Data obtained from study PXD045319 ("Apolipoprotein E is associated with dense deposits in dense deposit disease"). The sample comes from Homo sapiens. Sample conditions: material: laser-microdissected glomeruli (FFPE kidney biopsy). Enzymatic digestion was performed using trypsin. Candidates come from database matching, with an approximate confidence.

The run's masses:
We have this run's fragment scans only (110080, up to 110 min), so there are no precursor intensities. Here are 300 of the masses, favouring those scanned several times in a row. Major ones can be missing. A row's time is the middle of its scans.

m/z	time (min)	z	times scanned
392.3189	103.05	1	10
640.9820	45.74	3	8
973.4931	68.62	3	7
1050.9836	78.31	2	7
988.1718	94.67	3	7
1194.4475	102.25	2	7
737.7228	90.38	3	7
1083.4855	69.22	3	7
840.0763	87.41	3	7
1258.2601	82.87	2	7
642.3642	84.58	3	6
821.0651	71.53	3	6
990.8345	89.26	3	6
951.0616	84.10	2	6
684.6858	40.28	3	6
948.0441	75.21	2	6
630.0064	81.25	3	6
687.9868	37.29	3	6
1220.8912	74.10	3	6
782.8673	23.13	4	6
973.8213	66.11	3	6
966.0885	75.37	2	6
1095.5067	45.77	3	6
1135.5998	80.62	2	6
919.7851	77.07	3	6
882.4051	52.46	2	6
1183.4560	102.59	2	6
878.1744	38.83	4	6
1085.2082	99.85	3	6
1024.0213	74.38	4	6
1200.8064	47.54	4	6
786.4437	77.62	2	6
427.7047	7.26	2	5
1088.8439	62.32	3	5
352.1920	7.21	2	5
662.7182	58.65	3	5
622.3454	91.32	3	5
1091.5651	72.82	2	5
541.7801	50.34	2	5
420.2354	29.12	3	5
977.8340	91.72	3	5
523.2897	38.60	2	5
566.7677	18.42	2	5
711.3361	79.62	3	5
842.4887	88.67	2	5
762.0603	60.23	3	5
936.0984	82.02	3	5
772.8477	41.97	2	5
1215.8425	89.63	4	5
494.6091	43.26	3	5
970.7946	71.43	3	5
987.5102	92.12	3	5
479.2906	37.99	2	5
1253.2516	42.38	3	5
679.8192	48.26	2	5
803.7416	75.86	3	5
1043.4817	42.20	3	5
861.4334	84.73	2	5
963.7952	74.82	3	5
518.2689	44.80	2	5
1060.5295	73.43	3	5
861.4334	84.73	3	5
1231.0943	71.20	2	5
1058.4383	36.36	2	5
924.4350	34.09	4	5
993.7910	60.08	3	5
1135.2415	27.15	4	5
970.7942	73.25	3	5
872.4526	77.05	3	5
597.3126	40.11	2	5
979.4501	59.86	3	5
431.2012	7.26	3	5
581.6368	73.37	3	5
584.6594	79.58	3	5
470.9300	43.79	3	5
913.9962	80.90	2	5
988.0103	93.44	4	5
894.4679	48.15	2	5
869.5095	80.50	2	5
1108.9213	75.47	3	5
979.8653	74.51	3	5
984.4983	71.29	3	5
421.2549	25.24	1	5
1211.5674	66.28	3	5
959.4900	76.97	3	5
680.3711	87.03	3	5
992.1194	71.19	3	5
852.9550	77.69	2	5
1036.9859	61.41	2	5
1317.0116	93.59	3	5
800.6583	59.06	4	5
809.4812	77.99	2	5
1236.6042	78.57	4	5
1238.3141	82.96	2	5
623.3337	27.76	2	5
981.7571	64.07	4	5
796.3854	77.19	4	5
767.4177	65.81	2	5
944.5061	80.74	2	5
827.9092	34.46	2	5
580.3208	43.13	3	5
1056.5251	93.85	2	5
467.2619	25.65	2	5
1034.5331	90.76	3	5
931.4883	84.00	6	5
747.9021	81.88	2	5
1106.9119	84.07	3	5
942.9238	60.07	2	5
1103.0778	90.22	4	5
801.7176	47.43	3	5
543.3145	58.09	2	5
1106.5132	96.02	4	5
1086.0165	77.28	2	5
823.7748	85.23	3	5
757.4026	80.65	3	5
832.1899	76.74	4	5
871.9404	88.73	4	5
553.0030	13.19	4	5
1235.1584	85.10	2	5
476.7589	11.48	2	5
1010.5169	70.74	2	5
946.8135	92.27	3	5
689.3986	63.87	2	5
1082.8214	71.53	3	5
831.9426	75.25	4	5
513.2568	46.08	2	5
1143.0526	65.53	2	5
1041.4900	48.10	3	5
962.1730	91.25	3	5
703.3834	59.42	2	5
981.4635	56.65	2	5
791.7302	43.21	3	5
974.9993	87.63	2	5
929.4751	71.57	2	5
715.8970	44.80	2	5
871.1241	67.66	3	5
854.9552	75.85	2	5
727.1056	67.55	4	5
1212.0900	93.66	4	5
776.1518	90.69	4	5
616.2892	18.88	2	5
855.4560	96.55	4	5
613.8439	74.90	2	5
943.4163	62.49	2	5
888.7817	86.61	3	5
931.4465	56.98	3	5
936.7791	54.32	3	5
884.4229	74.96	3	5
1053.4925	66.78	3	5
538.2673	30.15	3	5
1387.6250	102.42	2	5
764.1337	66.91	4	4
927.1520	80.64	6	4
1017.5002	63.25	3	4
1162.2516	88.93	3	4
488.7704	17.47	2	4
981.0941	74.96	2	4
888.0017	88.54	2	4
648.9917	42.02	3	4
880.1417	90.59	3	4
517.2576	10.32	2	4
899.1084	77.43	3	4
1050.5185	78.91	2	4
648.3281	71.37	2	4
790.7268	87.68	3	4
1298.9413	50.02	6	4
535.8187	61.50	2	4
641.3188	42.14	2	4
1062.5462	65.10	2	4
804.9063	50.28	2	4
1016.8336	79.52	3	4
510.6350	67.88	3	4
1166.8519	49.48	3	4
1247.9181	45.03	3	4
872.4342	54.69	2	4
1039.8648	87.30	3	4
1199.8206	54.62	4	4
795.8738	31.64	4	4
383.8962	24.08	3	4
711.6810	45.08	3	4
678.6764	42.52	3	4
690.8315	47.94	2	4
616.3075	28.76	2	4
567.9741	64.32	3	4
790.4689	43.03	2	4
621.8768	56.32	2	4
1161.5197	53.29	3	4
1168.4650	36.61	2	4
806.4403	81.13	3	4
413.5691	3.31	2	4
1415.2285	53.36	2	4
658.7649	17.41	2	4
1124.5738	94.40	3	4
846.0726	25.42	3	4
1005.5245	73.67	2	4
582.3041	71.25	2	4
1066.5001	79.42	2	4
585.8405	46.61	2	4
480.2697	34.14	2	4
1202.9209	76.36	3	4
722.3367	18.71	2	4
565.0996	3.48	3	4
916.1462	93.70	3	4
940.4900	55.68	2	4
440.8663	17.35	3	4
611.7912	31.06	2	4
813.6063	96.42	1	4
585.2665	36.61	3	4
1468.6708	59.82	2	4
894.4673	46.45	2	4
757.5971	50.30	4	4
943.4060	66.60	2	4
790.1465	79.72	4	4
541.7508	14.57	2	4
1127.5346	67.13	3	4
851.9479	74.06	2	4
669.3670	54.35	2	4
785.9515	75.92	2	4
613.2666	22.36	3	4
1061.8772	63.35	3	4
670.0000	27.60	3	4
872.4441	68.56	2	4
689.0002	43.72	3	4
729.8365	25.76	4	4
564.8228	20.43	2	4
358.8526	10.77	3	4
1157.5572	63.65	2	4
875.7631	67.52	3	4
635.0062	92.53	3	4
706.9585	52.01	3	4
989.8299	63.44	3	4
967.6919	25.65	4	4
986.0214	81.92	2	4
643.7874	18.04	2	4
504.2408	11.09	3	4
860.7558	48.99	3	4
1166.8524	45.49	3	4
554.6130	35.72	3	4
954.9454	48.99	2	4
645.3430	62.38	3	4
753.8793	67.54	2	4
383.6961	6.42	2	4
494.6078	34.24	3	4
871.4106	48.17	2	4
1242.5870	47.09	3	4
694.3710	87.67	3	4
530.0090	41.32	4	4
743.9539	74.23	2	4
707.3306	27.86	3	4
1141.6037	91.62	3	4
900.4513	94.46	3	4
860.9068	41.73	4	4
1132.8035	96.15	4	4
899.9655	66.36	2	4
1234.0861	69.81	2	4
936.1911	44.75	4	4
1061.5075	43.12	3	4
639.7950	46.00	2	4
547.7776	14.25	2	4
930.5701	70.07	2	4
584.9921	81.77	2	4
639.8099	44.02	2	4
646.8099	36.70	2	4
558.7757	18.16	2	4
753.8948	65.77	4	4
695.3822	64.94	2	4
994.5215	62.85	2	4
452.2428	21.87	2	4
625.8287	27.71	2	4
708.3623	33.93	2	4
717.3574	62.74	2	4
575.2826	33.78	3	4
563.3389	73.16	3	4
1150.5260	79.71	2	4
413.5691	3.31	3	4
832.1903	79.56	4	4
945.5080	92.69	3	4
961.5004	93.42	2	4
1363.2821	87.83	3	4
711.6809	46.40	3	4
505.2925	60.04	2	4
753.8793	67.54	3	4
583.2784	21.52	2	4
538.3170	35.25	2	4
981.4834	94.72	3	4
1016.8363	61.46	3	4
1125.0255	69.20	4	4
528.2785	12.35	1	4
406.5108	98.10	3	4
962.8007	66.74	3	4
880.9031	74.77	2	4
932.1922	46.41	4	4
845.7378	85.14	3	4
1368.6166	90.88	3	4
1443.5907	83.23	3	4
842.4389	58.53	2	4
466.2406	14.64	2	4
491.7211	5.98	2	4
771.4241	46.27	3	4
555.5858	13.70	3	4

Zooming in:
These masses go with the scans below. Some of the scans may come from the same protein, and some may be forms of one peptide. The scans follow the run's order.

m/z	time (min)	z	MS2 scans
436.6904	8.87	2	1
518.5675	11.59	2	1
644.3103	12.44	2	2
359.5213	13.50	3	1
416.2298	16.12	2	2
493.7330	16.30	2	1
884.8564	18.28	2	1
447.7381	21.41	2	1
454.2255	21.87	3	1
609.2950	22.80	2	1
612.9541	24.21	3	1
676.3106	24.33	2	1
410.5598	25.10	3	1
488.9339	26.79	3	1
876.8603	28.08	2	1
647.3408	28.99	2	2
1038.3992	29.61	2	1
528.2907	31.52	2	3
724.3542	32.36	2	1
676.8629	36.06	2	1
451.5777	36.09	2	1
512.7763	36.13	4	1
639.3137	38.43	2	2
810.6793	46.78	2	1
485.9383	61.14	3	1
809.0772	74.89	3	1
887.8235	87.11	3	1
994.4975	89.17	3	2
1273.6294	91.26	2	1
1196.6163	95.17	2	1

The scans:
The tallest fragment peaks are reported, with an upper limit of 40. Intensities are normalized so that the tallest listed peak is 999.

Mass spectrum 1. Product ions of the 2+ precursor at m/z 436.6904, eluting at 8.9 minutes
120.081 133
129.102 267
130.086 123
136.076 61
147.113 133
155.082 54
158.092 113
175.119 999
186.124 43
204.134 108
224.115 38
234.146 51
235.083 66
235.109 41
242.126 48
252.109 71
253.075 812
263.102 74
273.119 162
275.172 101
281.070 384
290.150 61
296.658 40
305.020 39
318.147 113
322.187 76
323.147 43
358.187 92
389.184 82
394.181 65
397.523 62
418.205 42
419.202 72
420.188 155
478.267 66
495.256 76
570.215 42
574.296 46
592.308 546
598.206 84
Fragment assignments: y1 +K 147.11, y2 +G 204.13, y3 +A 275.17, y5 +GY 495.26, y6 +P 592.31, y6++ 296.66, b2 +C[+39.9949]H 281.07, b5 +PGY 598.21, y1-H2O 129.10, y1-NH3 130.09, y2-H2O 186.12, a2 253.08, a5 570.22, internal PG 155.08, internal YA 235.11, internal PGY 318.15, internal PGYA 389.18, immonium Y 136.08
Ranking:
* C[+39.9949]HPGYAGK - favoured

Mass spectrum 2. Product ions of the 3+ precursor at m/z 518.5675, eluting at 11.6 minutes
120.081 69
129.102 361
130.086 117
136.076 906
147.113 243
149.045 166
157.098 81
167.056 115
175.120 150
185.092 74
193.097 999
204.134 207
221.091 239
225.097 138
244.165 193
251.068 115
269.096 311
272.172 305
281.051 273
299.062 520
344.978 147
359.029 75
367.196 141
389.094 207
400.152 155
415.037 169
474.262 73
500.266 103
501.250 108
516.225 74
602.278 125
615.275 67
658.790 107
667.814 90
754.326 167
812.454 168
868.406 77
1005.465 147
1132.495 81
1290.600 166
Fragment assignments: y1 +K 147.11, y2 +G 204.13, y3 +Y 367.20, y6 +EEE 754.33, b2 +GY 221.09, y1-H2O 129.10, y1-NH3 130.09, y8-NH3++ 516.23, y9-NH3 1132.50, y10-NH3++ 615.28, y11-NH3++ 658.79, a2 193.10, internal SP-CO 157.10, internal SP 185.09, immonium Y 136.08
Ranking:
* GYSPTHR[+0.9840]EEEYGK - uncertain

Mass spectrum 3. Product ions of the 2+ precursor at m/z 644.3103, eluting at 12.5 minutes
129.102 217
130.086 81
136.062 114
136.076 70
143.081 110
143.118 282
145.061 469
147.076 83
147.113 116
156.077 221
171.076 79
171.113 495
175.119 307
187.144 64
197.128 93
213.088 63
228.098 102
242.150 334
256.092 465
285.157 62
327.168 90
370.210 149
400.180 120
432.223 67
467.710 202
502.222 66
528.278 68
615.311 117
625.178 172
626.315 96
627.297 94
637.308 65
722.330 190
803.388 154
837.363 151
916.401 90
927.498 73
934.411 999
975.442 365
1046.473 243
Fragment assignments: y1 +H 156.08, y5 528.28, y6 +S 615.31, y8 +ST 803.39, y10 +GD 975.44, y11 +A 1046.47, b2 +VA 171.11, b3 +A 242.15, b5 +AG 370.21, a2 143.12
Ranking:
* VAAAGDSTSSATLH - secure

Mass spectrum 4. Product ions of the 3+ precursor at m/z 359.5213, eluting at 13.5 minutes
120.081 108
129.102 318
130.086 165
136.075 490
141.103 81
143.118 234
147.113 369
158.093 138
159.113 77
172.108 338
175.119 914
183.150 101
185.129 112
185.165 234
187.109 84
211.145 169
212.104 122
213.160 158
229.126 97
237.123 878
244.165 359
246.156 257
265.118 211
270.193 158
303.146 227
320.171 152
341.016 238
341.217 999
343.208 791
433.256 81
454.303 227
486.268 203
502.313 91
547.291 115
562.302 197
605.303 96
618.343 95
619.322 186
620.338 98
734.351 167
Fragment assignments: y1 +R 175.12, y2 +A 246.16, y3 +P 343.21, y3++ 172.11, b2 +YR 320.17, b3 +L 433.26, b4 +E 562.30, b5 +G 619.32, b6 +D 734.35, y1-NH3 158.09, y2-NH3 229.13, b2-NH3 303.15, immonium Y 136.08
Ranking:
* YRLEGDPAR - secure

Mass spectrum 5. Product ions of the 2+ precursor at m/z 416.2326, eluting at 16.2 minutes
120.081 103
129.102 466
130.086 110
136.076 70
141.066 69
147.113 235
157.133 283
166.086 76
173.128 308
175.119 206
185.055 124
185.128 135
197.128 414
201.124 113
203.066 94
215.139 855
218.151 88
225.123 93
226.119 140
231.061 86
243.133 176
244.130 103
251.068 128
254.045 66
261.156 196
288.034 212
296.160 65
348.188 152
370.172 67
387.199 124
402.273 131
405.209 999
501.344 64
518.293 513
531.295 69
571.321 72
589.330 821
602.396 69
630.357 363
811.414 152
Fragment assignments: y1 +K 147.11, y2 +N 261.16, y3 +S 348.19, y4 +G 405.21, y5 +L 518.29, y6 +A 589.33, b2 +EL 243.13, y1-H2O 129.10, y1-NH3 130.09, y2-NH3 244.13, y4-H2O 387.20, y6-H2O 571.32, b2-H2O 225.12, b3-H2O 296.16, a2 215.14, internal LA-CO 157.13, internal LA 185.13
Ranking:
* ELALGSNK - secure

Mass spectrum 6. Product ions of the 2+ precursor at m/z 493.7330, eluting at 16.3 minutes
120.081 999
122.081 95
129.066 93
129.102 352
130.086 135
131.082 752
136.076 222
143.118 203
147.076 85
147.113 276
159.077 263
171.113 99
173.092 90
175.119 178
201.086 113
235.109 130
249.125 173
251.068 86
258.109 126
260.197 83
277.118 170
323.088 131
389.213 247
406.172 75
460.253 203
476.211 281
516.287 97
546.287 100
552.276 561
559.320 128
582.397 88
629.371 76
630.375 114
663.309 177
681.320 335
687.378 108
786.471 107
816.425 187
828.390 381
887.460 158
Fragment assignments: y1 +K 147.11, y4 +GGQ 389.21, y5 +Y 552.28, y6 +E 681.32, y7 +F 828.39, b2 +SA 159.08, y1-H2O 129.10, y1-NH3 130.09, y6-H2O 663.31, a2 131.08, internal FE-CO 249.13, internal FE 277.12, internal YGGQ 406.17, immonium F 120.08, immonium Y 136.08
Ranking:
* SAFEYGGQK - secure

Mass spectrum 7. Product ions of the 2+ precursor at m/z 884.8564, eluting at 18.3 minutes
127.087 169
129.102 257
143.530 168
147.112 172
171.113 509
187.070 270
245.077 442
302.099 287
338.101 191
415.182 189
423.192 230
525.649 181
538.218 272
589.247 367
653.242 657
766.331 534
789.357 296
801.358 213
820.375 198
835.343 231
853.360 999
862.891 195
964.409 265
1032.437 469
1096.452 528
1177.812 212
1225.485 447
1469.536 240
Fragment assignments: y1 +K 147.11, y3 +M[+15.9949]E 423.19, y4 +D 538.22, y5 +D 653.24, y6 +L 766.33, y7 +S 853.36, y9 +DQ 1096.45, y10 +E 1225.49, y12 +DE 1469.54, b2 +LG 171.11, b4 +ED 415.18, y1-H2O 129.10, y5-CH4SO 589.25, y7-CH4SO 789.36, y7-H2O 835.34, y8-NH3 964.41, internal GE 187.07, internal ED 245.08, internal GED 302.10
Ranking:
* LGEDEEDQSLDDM[+15.9949]EK - secure

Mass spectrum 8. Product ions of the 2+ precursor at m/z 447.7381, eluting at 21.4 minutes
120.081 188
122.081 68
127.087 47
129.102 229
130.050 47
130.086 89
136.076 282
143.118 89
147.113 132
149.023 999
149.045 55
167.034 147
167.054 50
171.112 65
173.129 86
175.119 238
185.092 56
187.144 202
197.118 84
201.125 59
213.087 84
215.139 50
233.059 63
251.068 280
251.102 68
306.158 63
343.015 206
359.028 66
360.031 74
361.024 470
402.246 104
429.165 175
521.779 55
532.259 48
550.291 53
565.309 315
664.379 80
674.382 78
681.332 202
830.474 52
Fragment assignments: y1 +R 175.12, y3 +NL 402.25, y4 +Y 565.31, y5 +V 664.38, b2-H2O 213.09, immonium Y 136.08
Ranking:
* ETVYNLR - secure

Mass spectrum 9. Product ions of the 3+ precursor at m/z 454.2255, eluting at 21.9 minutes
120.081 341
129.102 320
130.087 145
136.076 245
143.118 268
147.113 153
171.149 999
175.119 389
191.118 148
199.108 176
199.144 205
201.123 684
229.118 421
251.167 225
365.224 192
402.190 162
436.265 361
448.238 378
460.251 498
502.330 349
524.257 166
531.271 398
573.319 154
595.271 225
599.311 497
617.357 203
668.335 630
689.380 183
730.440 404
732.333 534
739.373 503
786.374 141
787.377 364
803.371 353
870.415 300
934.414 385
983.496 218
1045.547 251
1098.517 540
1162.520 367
Fragment assignments: y4 448.24, y5 +M[+15.9949] 595.27, y6 +H 732.33, y7 +A 803.37, y7++ 402.19, y8 +M 934.41, y9++ +L 524.26, y10 +D 1162.52, b2 +VV 199.14, y6-CH4SO 668.34, y7-CH4SO 739.37, y8-CH4SO 870.42, y9-CH4SO 983.50, y10-CH4SO 1098.52, a2 171.15
Ranking:
* VVDLMAHM[+15.9949]ASK[+14.0157]E - favoured
* VVDLMAHM[+15.9949]ASKE[+14.0157] - outside chance
These differ only in where the modification sits.

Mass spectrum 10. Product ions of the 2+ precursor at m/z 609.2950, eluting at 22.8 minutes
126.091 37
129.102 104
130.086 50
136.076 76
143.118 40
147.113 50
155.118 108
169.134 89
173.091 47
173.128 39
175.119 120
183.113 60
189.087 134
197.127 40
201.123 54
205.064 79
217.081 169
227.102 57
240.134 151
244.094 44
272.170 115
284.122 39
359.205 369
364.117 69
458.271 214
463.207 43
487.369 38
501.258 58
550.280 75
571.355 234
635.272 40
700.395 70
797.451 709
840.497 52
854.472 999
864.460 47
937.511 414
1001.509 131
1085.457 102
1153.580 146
Fragment assignments: y1 +R 175.12, y2 +P 272.17, y3 +S 359.21, y4 +V 458.27, y5 +L 571.36, y6 +E 700.40, y7 +P 797.45, y8 +G 854.47, y9 +M[+15.9949] 1001.51, y9++ 501.26, b2 +SE 217.08, b3 +M[+15.9949] 364.12, y9-CH4SO 937.51, a2 189.09, internal M[+15.9949]G 205.06, internal PE 227.10, internal GPE 284.12
Ranking:
* SEM[+15.9949]GPELVSPR - secure

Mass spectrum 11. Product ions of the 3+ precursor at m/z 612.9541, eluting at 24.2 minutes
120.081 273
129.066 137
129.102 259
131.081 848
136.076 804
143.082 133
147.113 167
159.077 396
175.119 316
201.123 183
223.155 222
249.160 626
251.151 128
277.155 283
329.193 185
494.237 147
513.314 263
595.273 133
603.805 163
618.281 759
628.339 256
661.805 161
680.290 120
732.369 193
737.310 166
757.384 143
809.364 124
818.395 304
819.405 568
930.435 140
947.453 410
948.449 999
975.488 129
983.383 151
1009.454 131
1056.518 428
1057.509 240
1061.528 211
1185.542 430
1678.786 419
Fragment assignments: y1 +R 175.12, y3 +GP 329.19, y5 +AL 513.31, y6 +D 628.34, y7 +E 757.38, y12 1056.52, y13 +E 1185.54, y14++ +H 661.81, y18 1678.79, b2 +SA 159.08, a2 131.08
Ranking:
* SAGDALHEGGGGAEDALGPR - probable

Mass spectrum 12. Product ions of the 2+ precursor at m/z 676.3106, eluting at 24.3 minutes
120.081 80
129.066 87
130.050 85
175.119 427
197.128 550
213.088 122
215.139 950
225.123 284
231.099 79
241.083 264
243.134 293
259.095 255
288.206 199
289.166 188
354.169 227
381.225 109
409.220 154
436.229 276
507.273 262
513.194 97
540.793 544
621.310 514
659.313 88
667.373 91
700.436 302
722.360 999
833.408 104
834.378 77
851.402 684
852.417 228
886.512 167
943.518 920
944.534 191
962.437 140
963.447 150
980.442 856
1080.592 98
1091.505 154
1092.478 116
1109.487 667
Fragment assignments: y1 +R 175.12, y2 +N 289.17, y3 +F 436.23, y4 +A 507.27, y5 +N 621.31, y6 +T 722.36, y7 +E 851.40, y8 +E 980.44, y9 +E 1109.49, b2 +EL 243.13, y7-NH3 834.38, y8-H2O 962.44, b2-H2O 225.12, b3-H2O 354.17, a2 215.14, internal ET-H2O 213.09, internal ET 231.10, internal EE-H2O 241.08, internal EE 259.10, immonium F 120.08, y8-H2O iso1 963.45
Ranking:
* ELEEETNAFNR - secure

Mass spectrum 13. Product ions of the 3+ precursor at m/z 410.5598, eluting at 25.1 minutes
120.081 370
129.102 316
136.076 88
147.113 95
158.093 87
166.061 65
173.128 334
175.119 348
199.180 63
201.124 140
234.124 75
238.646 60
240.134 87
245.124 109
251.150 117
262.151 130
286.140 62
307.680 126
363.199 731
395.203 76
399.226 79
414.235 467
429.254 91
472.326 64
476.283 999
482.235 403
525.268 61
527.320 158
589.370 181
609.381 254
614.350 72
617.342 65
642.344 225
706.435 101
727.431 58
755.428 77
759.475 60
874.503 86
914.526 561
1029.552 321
Fragment assignments: y1 +R 175.12, y3 +GY 395.20, y4 +S 482.24, b2 +IH 251.15, y1-NH3 158.09, b6-H2O 617.34, immonium Y 136.08
Ranking:
* IHPTSVISGYR - probable

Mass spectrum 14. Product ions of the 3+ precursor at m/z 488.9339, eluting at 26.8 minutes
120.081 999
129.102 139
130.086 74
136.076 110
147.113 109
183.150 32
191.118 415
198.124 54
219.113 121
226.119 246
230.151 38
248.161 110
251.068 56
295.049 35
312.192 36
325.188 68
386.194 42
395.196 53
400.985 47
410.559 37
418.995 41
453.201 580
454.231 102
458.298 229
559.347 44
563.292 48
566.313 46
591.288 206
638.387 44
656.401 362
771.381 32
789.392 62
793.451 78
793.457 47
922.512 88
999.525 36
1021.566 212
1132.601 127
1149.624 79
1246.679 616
Fragment assignments: y1 +K 147.11, y2 +T 248.16, y4 +PL 458.30, y5 +T 559.35, y6 +P 656.40, y7 +H 793.46, y9 +VE 1021.57, y10 +Q 1149.62, y11 +P 1246.68, b2 +FA 219.11, y1-H2O 129.10, y1-NH3 130.09, y2-H2O 230.15, y6-H2O 638.39, y10-NH3 1132.60, y10-H2O++ 566.31, a2 191.12, internal PQ-CO 198.12, internal PQ 226.12, internal TPL 312.19, internal PQV 325.19, internal PQVE 454.23, internal PQVEH 591.29, immonium F 120.08
Ranking:
* FAPQVEHPTPLTK - secure

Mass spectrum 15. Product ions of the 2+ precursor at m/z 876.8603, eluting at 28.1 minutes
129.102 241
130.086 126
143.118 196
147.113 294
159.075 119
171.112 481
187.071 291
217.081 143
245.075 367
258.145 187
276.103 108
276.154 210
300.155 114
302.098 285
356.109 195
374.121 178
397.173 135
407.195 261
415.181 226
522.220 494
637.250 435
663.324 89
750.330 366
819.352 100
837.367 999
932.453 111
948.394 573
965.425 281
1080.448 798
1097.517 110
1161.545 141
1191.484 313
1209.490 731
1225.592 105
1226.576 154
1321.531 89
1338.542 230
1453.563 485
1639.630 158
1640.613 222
Compared with scan 7, this peptide measures about 15.99 Da lighter. Shared peaks include scan 7's b2, b4 and y1. Moved by the same mass: that scan's y3 to 407.20, y4 to 522.22, y5 to 637.25, y6 to 750.33, y7 to 837.37.
Fragment assignments: y1 +K 147.11, y2 +E 276.15, y3 +M 407.20, y4 +D 522.22, y5 +D 637.25, y6 +L 750.33, y7 +S 837.37, y8 +Q 965.43, y9 +D 1080.45, y10 +E 1209.49, y11 +E 1338.54, y12 +D 1453.56, y14 +GE 1639.63, b2 +LG 171.11, b3 +E 300.16, b4 +D 415.18, y1-H2O 129.10, y1-NH3 130.09, y2-H2O 258.15, y7-H2O 819.35, y8-NH3 948.39, y10-H2O 1191.48, b4-H2O 397.17, a2 143.12, internal GE-CO 159.08, internal GE 187.07, internal ED-CO 217.08, internal ED 245.08, internal GED 302.10, internal EDE-H2O 356.11, internal EDE 374.12
Ranking:
* LGEDEEDQSLDDMEK - secure

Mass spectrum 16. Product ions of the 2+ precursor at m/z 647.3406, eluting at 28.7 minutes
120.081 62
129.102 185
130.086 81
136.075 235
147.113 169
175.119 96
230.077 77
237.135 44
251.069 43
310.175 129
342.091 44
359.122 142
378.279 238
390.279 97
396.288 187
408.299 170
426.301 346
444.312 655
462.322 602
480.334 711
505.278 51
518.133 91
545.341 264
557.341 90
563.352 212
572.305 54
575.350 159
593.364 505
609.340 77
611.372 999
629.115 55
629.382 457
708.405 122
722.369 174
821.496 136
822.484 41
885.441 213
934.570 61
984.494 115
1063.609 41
Fragment assignments: y1 +K 147.11, y2 +Y 310.18, y4 +YV 572.31, b6 722.37, b7 +Y 885.44, b8 +V 984.49, y1-H2O 129.10, y1-NH3 130.09, immonium Y 136.08
Ranking:
* KE[+14.0157]SYSIYVYK - outside chance
* K[+14.0157]ESYSIYVYK - outside chance
These differ only in where the modification sits.

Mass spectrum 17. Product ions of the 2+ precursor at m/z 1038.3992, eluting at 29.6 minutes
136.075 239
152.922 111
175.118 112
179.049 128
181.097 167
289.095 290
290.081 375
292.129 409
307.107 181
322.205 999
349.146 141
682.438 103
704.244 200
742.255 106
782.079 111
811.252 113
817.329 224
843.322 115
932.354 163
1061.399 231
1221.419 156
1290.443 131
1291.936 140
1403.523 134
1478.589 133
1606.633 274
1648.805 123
Fragment assignments: y1 +C[+57.0215] 179.05, y2 +Q 307.11, b2 +YQ 292.13, b5 +C[+57.0215]HD 704.24, b6 +I 817.33, b7 +D 932.35, b8 +E 1061.40, b9 +C[+57.0215] 1221.42, b13 1606.63, y2-H2O 289.10, y2-NH3 290.08, b10-H2O 1290.44, b11-H2O 1403.52, immonium Y 136.08
Ranking:
* YQC[+57.0215]HDIDEC[+57.0215]SLGQYQC[+57.0215] - secure

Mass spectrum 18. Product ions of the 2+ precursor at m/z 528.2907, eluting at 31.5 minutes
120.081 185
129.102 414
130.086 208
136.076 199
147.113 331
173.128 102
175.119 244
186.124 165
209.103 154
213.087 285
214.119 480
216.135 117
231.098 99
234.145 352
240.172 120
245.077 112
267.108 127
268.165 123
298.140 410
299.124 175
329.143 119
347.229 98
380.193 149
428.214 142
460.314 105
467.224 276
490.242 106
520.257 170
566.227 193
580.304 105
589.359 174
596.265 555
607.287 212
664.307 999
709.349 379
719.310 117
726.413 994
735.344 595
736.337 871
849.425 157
Fragment assignments: y1 +K 147.11, y2 +S 234.15, y3 +L 347.23, y4 +L 460.31, b2 +HE 267.11, b5 +ESI 596.27, b6 +L 709.35, y1-H2O 129.10, y1-NH3 130.09, y2-H2O 216.14
Ranking:
* HEESILLSK - secure

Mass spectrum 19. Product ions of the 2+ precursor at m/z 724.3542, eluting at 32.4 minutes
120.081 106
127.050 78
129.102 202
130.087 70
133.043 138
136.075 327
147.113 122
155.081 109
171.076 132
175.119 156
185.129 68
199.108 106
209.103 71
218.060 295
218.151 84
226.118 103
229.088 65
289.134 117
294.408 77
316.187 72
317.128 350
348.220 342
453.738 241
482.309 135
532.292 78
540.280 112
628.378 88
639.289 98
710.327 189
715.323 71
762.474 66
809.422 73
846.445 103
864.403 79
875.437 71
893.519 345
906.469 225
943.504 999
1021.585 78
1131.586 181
Fragment assignments: y1 +K 147.11, y2 +A 218.15, y4 +QW 532.29, y8 846.45, y9 +P 943.50, y11 +ST 1131.59, b2 +C[+57.0215]G 218.06, b3 +V 317.13, y1-H2O 129.10, y1-NH3 130.09, a1 133.04, a3 289.13, internal PGSAVQ 540.28
Ranking:
* C[+57.0215]GVSTPGSAVQWAK - secure

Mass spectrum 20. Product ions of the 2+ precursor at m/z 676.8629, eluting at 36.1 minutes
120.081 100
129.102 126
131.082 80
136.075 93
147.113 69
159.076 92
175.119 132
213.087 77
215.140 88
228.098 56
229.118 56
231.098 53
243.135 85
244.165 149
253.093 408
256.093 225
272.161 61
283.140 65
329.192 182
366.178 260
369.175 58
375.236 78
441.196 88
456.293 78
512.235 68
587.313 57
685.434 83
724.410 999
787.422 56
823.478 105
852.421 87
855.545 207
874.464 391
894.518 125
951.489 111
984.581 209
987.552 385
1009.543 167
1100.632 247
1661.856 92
Fragment assignments: y1 +R 175.12, y3 +SI 375.24, y5 +PD 587.31, y7 +VT 787.42, y8 +S 874.46, y9 +I 987.55, y10 +L 1100.63, b2 +DH 253.09, b3 +L 366.18
Ranking:
* DHLISVTPDSIR - secure

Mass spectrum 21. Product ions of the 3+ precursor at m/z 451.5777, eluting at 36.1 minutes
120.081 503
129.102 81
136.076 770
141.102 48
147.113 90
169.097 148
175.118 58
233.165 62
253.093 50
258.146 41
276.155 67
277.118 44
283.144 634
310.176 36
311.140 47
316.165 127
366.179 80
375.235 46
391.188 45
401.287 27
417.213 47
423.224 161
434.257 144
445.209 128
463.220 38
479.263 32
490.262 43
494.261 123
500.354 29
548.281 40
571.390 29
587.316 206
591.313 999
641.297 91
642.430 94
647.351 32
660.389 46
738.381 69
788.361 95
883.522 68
Same neutral mass as scan 20, in a different charge state and at about the same time. The peaks in common include that scan's b2, b3, y1, y3 and y5.
Fragment assignments: y1 +R 175.12, y3 +SI 375.24, y4 +D 490.26, y5 +P 587.32, b2 +DH 253.09, b3 +L 366.18, b4 +I 479.26, b5-H2O 548.28, b6-H2O 647.35, b8-H2O++ 423.22
Ranking:
* DHLISVTPDSIR - probable

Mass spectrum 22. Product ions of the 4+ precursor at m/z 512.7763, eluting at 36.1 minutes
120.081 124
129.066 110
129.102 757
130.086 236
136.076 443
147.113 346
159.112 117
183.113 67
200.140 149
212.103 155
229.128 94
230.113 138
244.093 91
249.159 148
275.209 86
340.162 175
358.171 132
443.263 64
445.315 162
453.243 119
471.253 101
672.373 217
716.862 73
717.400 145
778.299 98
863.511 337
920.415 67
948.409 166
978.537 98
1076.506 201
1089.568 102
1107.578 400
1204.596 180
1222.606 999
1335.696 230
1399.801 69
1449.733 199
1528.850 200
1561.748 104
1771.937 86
Fragment assignments: -
Ranking: unassigned

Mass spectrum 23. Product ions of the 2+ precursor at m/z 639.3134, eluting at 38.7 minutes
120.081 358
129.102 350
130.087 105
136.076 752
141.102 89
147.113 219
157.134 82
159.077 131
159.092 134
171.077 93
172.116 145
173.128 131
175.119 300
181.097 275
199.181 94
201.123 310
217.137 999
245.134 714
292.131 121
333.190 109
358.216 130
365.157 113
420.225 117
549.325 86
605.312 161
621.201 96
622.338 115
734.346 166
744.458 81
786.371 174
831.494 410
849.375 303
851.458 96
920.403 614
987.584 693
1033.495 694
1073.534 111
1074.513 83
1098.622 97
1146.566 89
Fragment assignments: y1 +K 147.11, y2 +W 333.19, y3 +S 420.23, y5 +GQ 605.31, y6 +Q[+0.9840] 734.35, y7 +D 849.38, y8 +A 920.40, y9 +L 1033.50, y10 +L 1146.57, b2 +ML 245.13, b3 +L 358.22, y1-H2O 129.10, y1-NH3 130.09, a2 217.14, immonium W 159.09
Ranking:
* MLLADQ[+0.9840]GQSWK - probable

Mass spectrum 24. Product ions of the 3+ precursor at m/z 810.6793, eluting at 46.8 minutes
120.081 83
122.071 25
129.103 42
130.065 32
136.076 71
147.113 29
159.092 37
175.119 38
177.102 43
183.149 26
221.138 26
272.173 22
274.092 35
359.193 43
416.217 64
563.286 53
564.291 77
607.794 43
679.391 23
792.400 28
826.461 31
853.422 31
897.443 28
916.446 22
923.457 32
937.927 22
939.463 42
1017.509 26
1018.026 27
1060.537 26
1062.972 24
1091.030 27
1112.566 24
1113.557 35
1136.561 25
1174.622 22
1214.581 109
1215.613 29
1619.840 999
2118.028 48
Fragment assignments: y1 +R 175.12, y7 923.46, y10 +PGH 1214.58, y10++ 607.79, a2 177.10, immonium F 120.08, immonium Y 136.08
Ranking:
* GFTGEDEDM[+15.9949]AFPGHLYDEVER - uncertain

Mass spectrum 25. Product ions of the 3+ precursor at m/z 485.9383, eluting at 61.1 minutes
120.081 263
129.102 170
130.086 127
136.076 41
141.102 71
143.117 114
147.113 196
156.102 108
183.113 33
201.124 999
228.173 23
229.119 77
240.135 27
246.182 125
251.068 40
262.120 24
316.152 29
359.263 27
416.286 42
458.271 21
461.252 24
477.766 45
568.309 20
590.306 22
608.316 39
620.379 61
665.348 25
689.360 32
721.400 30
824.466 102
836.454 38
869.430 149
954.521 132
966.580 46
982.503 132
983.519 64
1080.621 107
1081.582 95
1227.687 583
Fragment assignments: y1 +K 147.11, y2 +V 246.18, y3 +L 359.26, y4 +G 416.29, y6 +GF 620.38, y8 +GF 824.47, y9 +K[+14.0157] 966.58, y10 +N 1080.62, y11 +F 1227.69, b2 +DI 229.12, b6 689.36, y1-H2O 129.10, y1-NH3 130.09, a2 201.12, internal FN 262.12, internal FNK[+14.0157]G 461.25, immonium F 120.08
Ranking:
* DIFNK[+14.0157]GFGFGLVK - probable

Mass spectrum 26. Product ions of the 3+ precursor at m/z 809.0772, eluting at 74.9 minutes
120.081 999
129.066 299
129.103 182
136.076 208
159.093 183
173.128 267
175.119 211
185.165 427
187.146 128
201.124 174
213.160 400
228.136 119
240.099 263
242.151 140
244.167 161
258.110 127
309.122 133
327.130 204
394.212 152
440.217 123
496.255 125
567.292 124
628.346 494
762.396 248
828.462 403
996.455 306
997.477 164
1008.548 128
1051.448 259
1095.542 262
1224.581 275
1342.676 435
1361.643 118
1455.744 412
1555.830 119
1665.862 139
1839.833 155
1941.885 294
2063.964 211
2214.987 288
Fragment assignments: y2 +PK 244.17, y6 762.40, y8 +FV 1008.55, y11 +NGY 1342.68, y12 +L 1455.74, b2 +EQ 258.11, y1-H2O 129.10, y8-NH3++ 496.26, y14-NH3 1665.86, b2-H2O 240.10, b3-H2O 327.13, b4-H2O 440.22, immonium F 120.08, immonium Y 136.08
Ranking:
* EQSIGDIQVLNGYFVHYFAPK - probable

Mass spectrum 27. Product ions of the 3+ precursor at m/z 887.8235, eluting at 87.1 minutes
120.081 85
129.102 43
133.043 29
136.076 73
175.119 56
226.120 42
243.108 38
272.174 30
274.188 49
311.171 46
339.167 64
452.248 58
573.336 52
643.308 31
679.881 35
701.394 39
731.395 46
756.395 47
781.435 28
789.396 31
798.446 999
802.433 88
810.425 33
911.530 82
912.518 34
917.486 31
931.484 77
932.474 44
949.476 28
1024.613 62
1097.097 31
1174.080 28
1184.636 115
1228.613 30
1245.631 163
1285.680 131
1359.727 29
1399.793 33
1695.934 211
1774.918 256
Fragment assignments: y1 +R 175.12, y2 +P 272.17, y5 +LTS 573.34, y6 +Q 701.39, y7 +P 798.45, y8 +L 911.53, y9 +L 1024.61, y10 +C[+57.0215] 1184.64, y15 1695.93, y19++ 1097.10, b3 +QGG 243.11, b4-NH3 339.17, b5-NH3 452.25, b13-H2O++ 679.88, b15-H2O++ 810.43, internal PQ 226.12, immonium F 120.08, immonium C(cam) 133.04
Ranking:
* QGGLLVNFHPSILTC[+57.0215]LLPQLTSPR - secure

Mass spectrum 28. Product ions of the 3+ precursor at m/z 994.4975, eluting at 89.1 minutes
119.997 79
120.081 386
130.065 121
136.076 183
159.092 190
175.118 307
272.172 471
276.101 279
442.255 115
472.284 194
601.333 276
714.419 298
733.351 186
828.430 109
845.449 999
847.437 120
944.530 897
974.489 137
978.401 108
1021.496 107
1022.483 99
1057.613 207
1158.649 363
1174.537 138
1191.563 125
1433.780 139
Fragment assignments: y1 +R 175.12, y2 +P 272.17, y4 +TV 472.28, y5 +E 601.33, y6 +L 714.42, y7 +M 845.45, y8 +V 944.53, y9 +L 1057.61, y10 +T 1158.65, y12 +FQ 1433.78, b3 +AGM[+15.9949] 276.10, b8 733.35, b10 +IQ 974.49, b9-H2O 828.43, immonium F 120.08, immonium W 159.09
Ranking:
* AGM[+15.9949]VSTGLIQN[+0.9840]GDWTFQTLVMLETVPR - probable

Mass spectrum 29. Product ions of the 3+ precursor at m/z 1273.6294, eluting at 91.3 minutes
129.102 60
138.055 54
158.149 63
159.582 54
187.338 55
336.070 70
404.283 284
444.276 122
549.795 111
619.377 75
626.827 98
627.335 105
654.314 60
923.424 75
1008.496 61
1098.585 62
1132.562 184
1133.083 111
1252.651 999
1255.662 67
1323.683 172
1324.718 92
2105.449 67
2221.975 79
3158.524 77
Fragment assignments: y9 1098.59, y9++ 549.80, y11 +PG 1252.65, y11++ 626.83, y12 +A 1323.68, y22++ 1132.56, b31 3158.52
Ranking:
* LGQDALLDLSFAYM[+15.9949]PPTSEAASSLAPGPPPFGLEWR with an M+1 precursor - uncertain
* LGQ[+0.9840]DALLDLSFAYM[+15.9949]PPTSEAASSLAPGPPPFGLEWR - outside chance
The extra dalton could be deamidation or an isotope peak.

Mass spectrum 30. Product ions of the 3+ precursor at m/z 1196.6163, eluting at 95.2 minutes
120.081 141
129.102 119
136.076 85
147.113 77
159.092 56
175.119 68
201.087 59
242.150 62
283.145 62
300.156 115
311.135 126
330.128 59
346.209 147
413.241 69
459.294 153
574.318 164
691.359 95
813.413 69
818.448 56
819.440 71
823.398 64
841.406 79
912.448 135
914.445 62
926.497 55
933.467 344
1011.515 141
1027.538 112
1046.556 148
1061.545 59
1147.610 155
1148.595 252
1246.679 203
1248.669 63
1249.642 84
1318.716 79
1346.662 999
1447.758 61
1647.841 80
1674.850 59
Fragment assignments: y1 +K 147.11, y7 691.36, y10 +EQL 1061.55, y13 +PGM 1346.66, y16 +TNL 1674.85, b3 +IDA 300.16, b4 +L 413.24, b8 926.50, b9 +T 1027.54, y1-H2O 129.10, immonium W 159.09
Ranking:
* IDALLDWVTSVGSSGGQLLTNLPGMEQLSGASLEK with an M+1 precursor - probable

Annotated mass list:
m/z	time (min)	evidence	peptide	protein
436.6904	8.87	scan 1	C[+39.9949]HPGYAGK (uncertain)	NPNT, if the peptide is right
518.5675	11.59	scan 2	GYSPTHR[+0.9840]EEEYGK (only a guess)	FLG, a contaminant, if the peptide is right
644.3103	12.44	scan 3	VAAAGDSTSSATLH	NPHS1
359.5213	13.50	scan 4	YRLEGDPAR	NPHS1
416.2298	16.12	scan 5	ELALGSNK	RNH1
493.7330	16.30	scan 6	SAFEYGGQK	ALDH4A1
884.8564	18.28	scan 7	LGEDEEDQSLDDM[+15.9949]EK	NPHS1
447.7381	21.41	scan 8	ETVYNLR	GOLIM4
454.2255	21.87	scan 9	VVDLMAHM[+15.9949]ASK[+14.0157]E (site uncertain)	GAPDH
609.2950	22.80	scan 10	SEM[+15.9949]GPELVSPR	NPHS1
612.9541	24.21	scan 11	SAGDALHEGGGGAEDALGPR	FMN2
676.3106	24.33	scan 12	ELEEETNAFNR	SEPTIN8
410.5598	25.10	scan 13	IHPTSVISGYR	TCP1
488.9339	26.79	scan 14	FAPQVEHPTPLTK	NPHS1
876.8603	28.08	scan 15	LGEDEEDQSLDDMEK	NPHS1
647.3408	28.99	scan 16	KE[+14.0157]SYSIYVYK (only a guess)	H2BC17 (or a close relative), if the peptide is right
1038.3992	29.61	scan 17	YQC[+57.0215]HDIDEC[+57.0215]SLGQYQC[+57.0215]	NPNT
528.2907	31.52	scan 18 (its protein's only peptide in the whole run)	HEESILLSK	SPATA31F3 (rests on one peptide)
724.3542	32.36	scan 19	C[+57.0215]GVSTPGSAVQWAK	NPHS1
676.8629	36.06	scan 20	DHLISVTPDSIR	ITIH5
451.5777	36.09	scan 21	DHLISVTPDSIR	ITIH5
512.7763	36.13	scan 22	unassigned	-
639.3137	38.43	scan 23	MLLADQ[+0.9840]GQSWK	GSTP1
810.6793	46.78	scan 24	GFTGEDEDM[+15.9949]AFPGHLYDEVER (uncertain)	NPHS1, if the peptide is right
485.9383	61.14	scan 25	DIFNK[+14.0157]GFGFGLVK	VDAC2
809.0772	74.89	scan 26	EQSIGDIQVLNGYFVHYFAPK	ITIH5
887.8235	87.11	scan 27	QGGLLVNFHPSILTC[+57.0215]LLPQLTSPR	CAND1
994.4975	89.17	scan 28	AGM[+15.9949]VSTGLIQN[+0.9840]GDWTFQTLVMLETVPR	HLA-DRB1
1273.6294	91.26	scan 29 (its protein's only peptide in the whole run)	LGQDALLDLSFAYM[+15.9949]PPTSEAASSLAPGPPPFGLEWR with an M+1 precursor (only a guess)	TAPBP, if the peptide is right (rests on one peptide)
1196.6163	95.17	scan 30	IDALLDWVTSVGSSGGQLLTNLPGMEQLSGASLEK with an M+1 precursor	MACF1

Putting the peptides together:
- Scans 3, 4, 7, 10, 14, 15 and 19: 6 peptides of Nephrin (NPHS1, O60500). These scans cover residues 53-66, 83-91, 116-126, 778-792 and 836-862 of its 1241 residues. Scan 24 may belong here too.
- Scans 20, 21 and 26: 2 peptides of Inter-alpha-trypsin inhibitor heavy chain H5 (ITIH5, Q86UX2). These scans cover residues 267-287 and 345-356 of its 942 residues.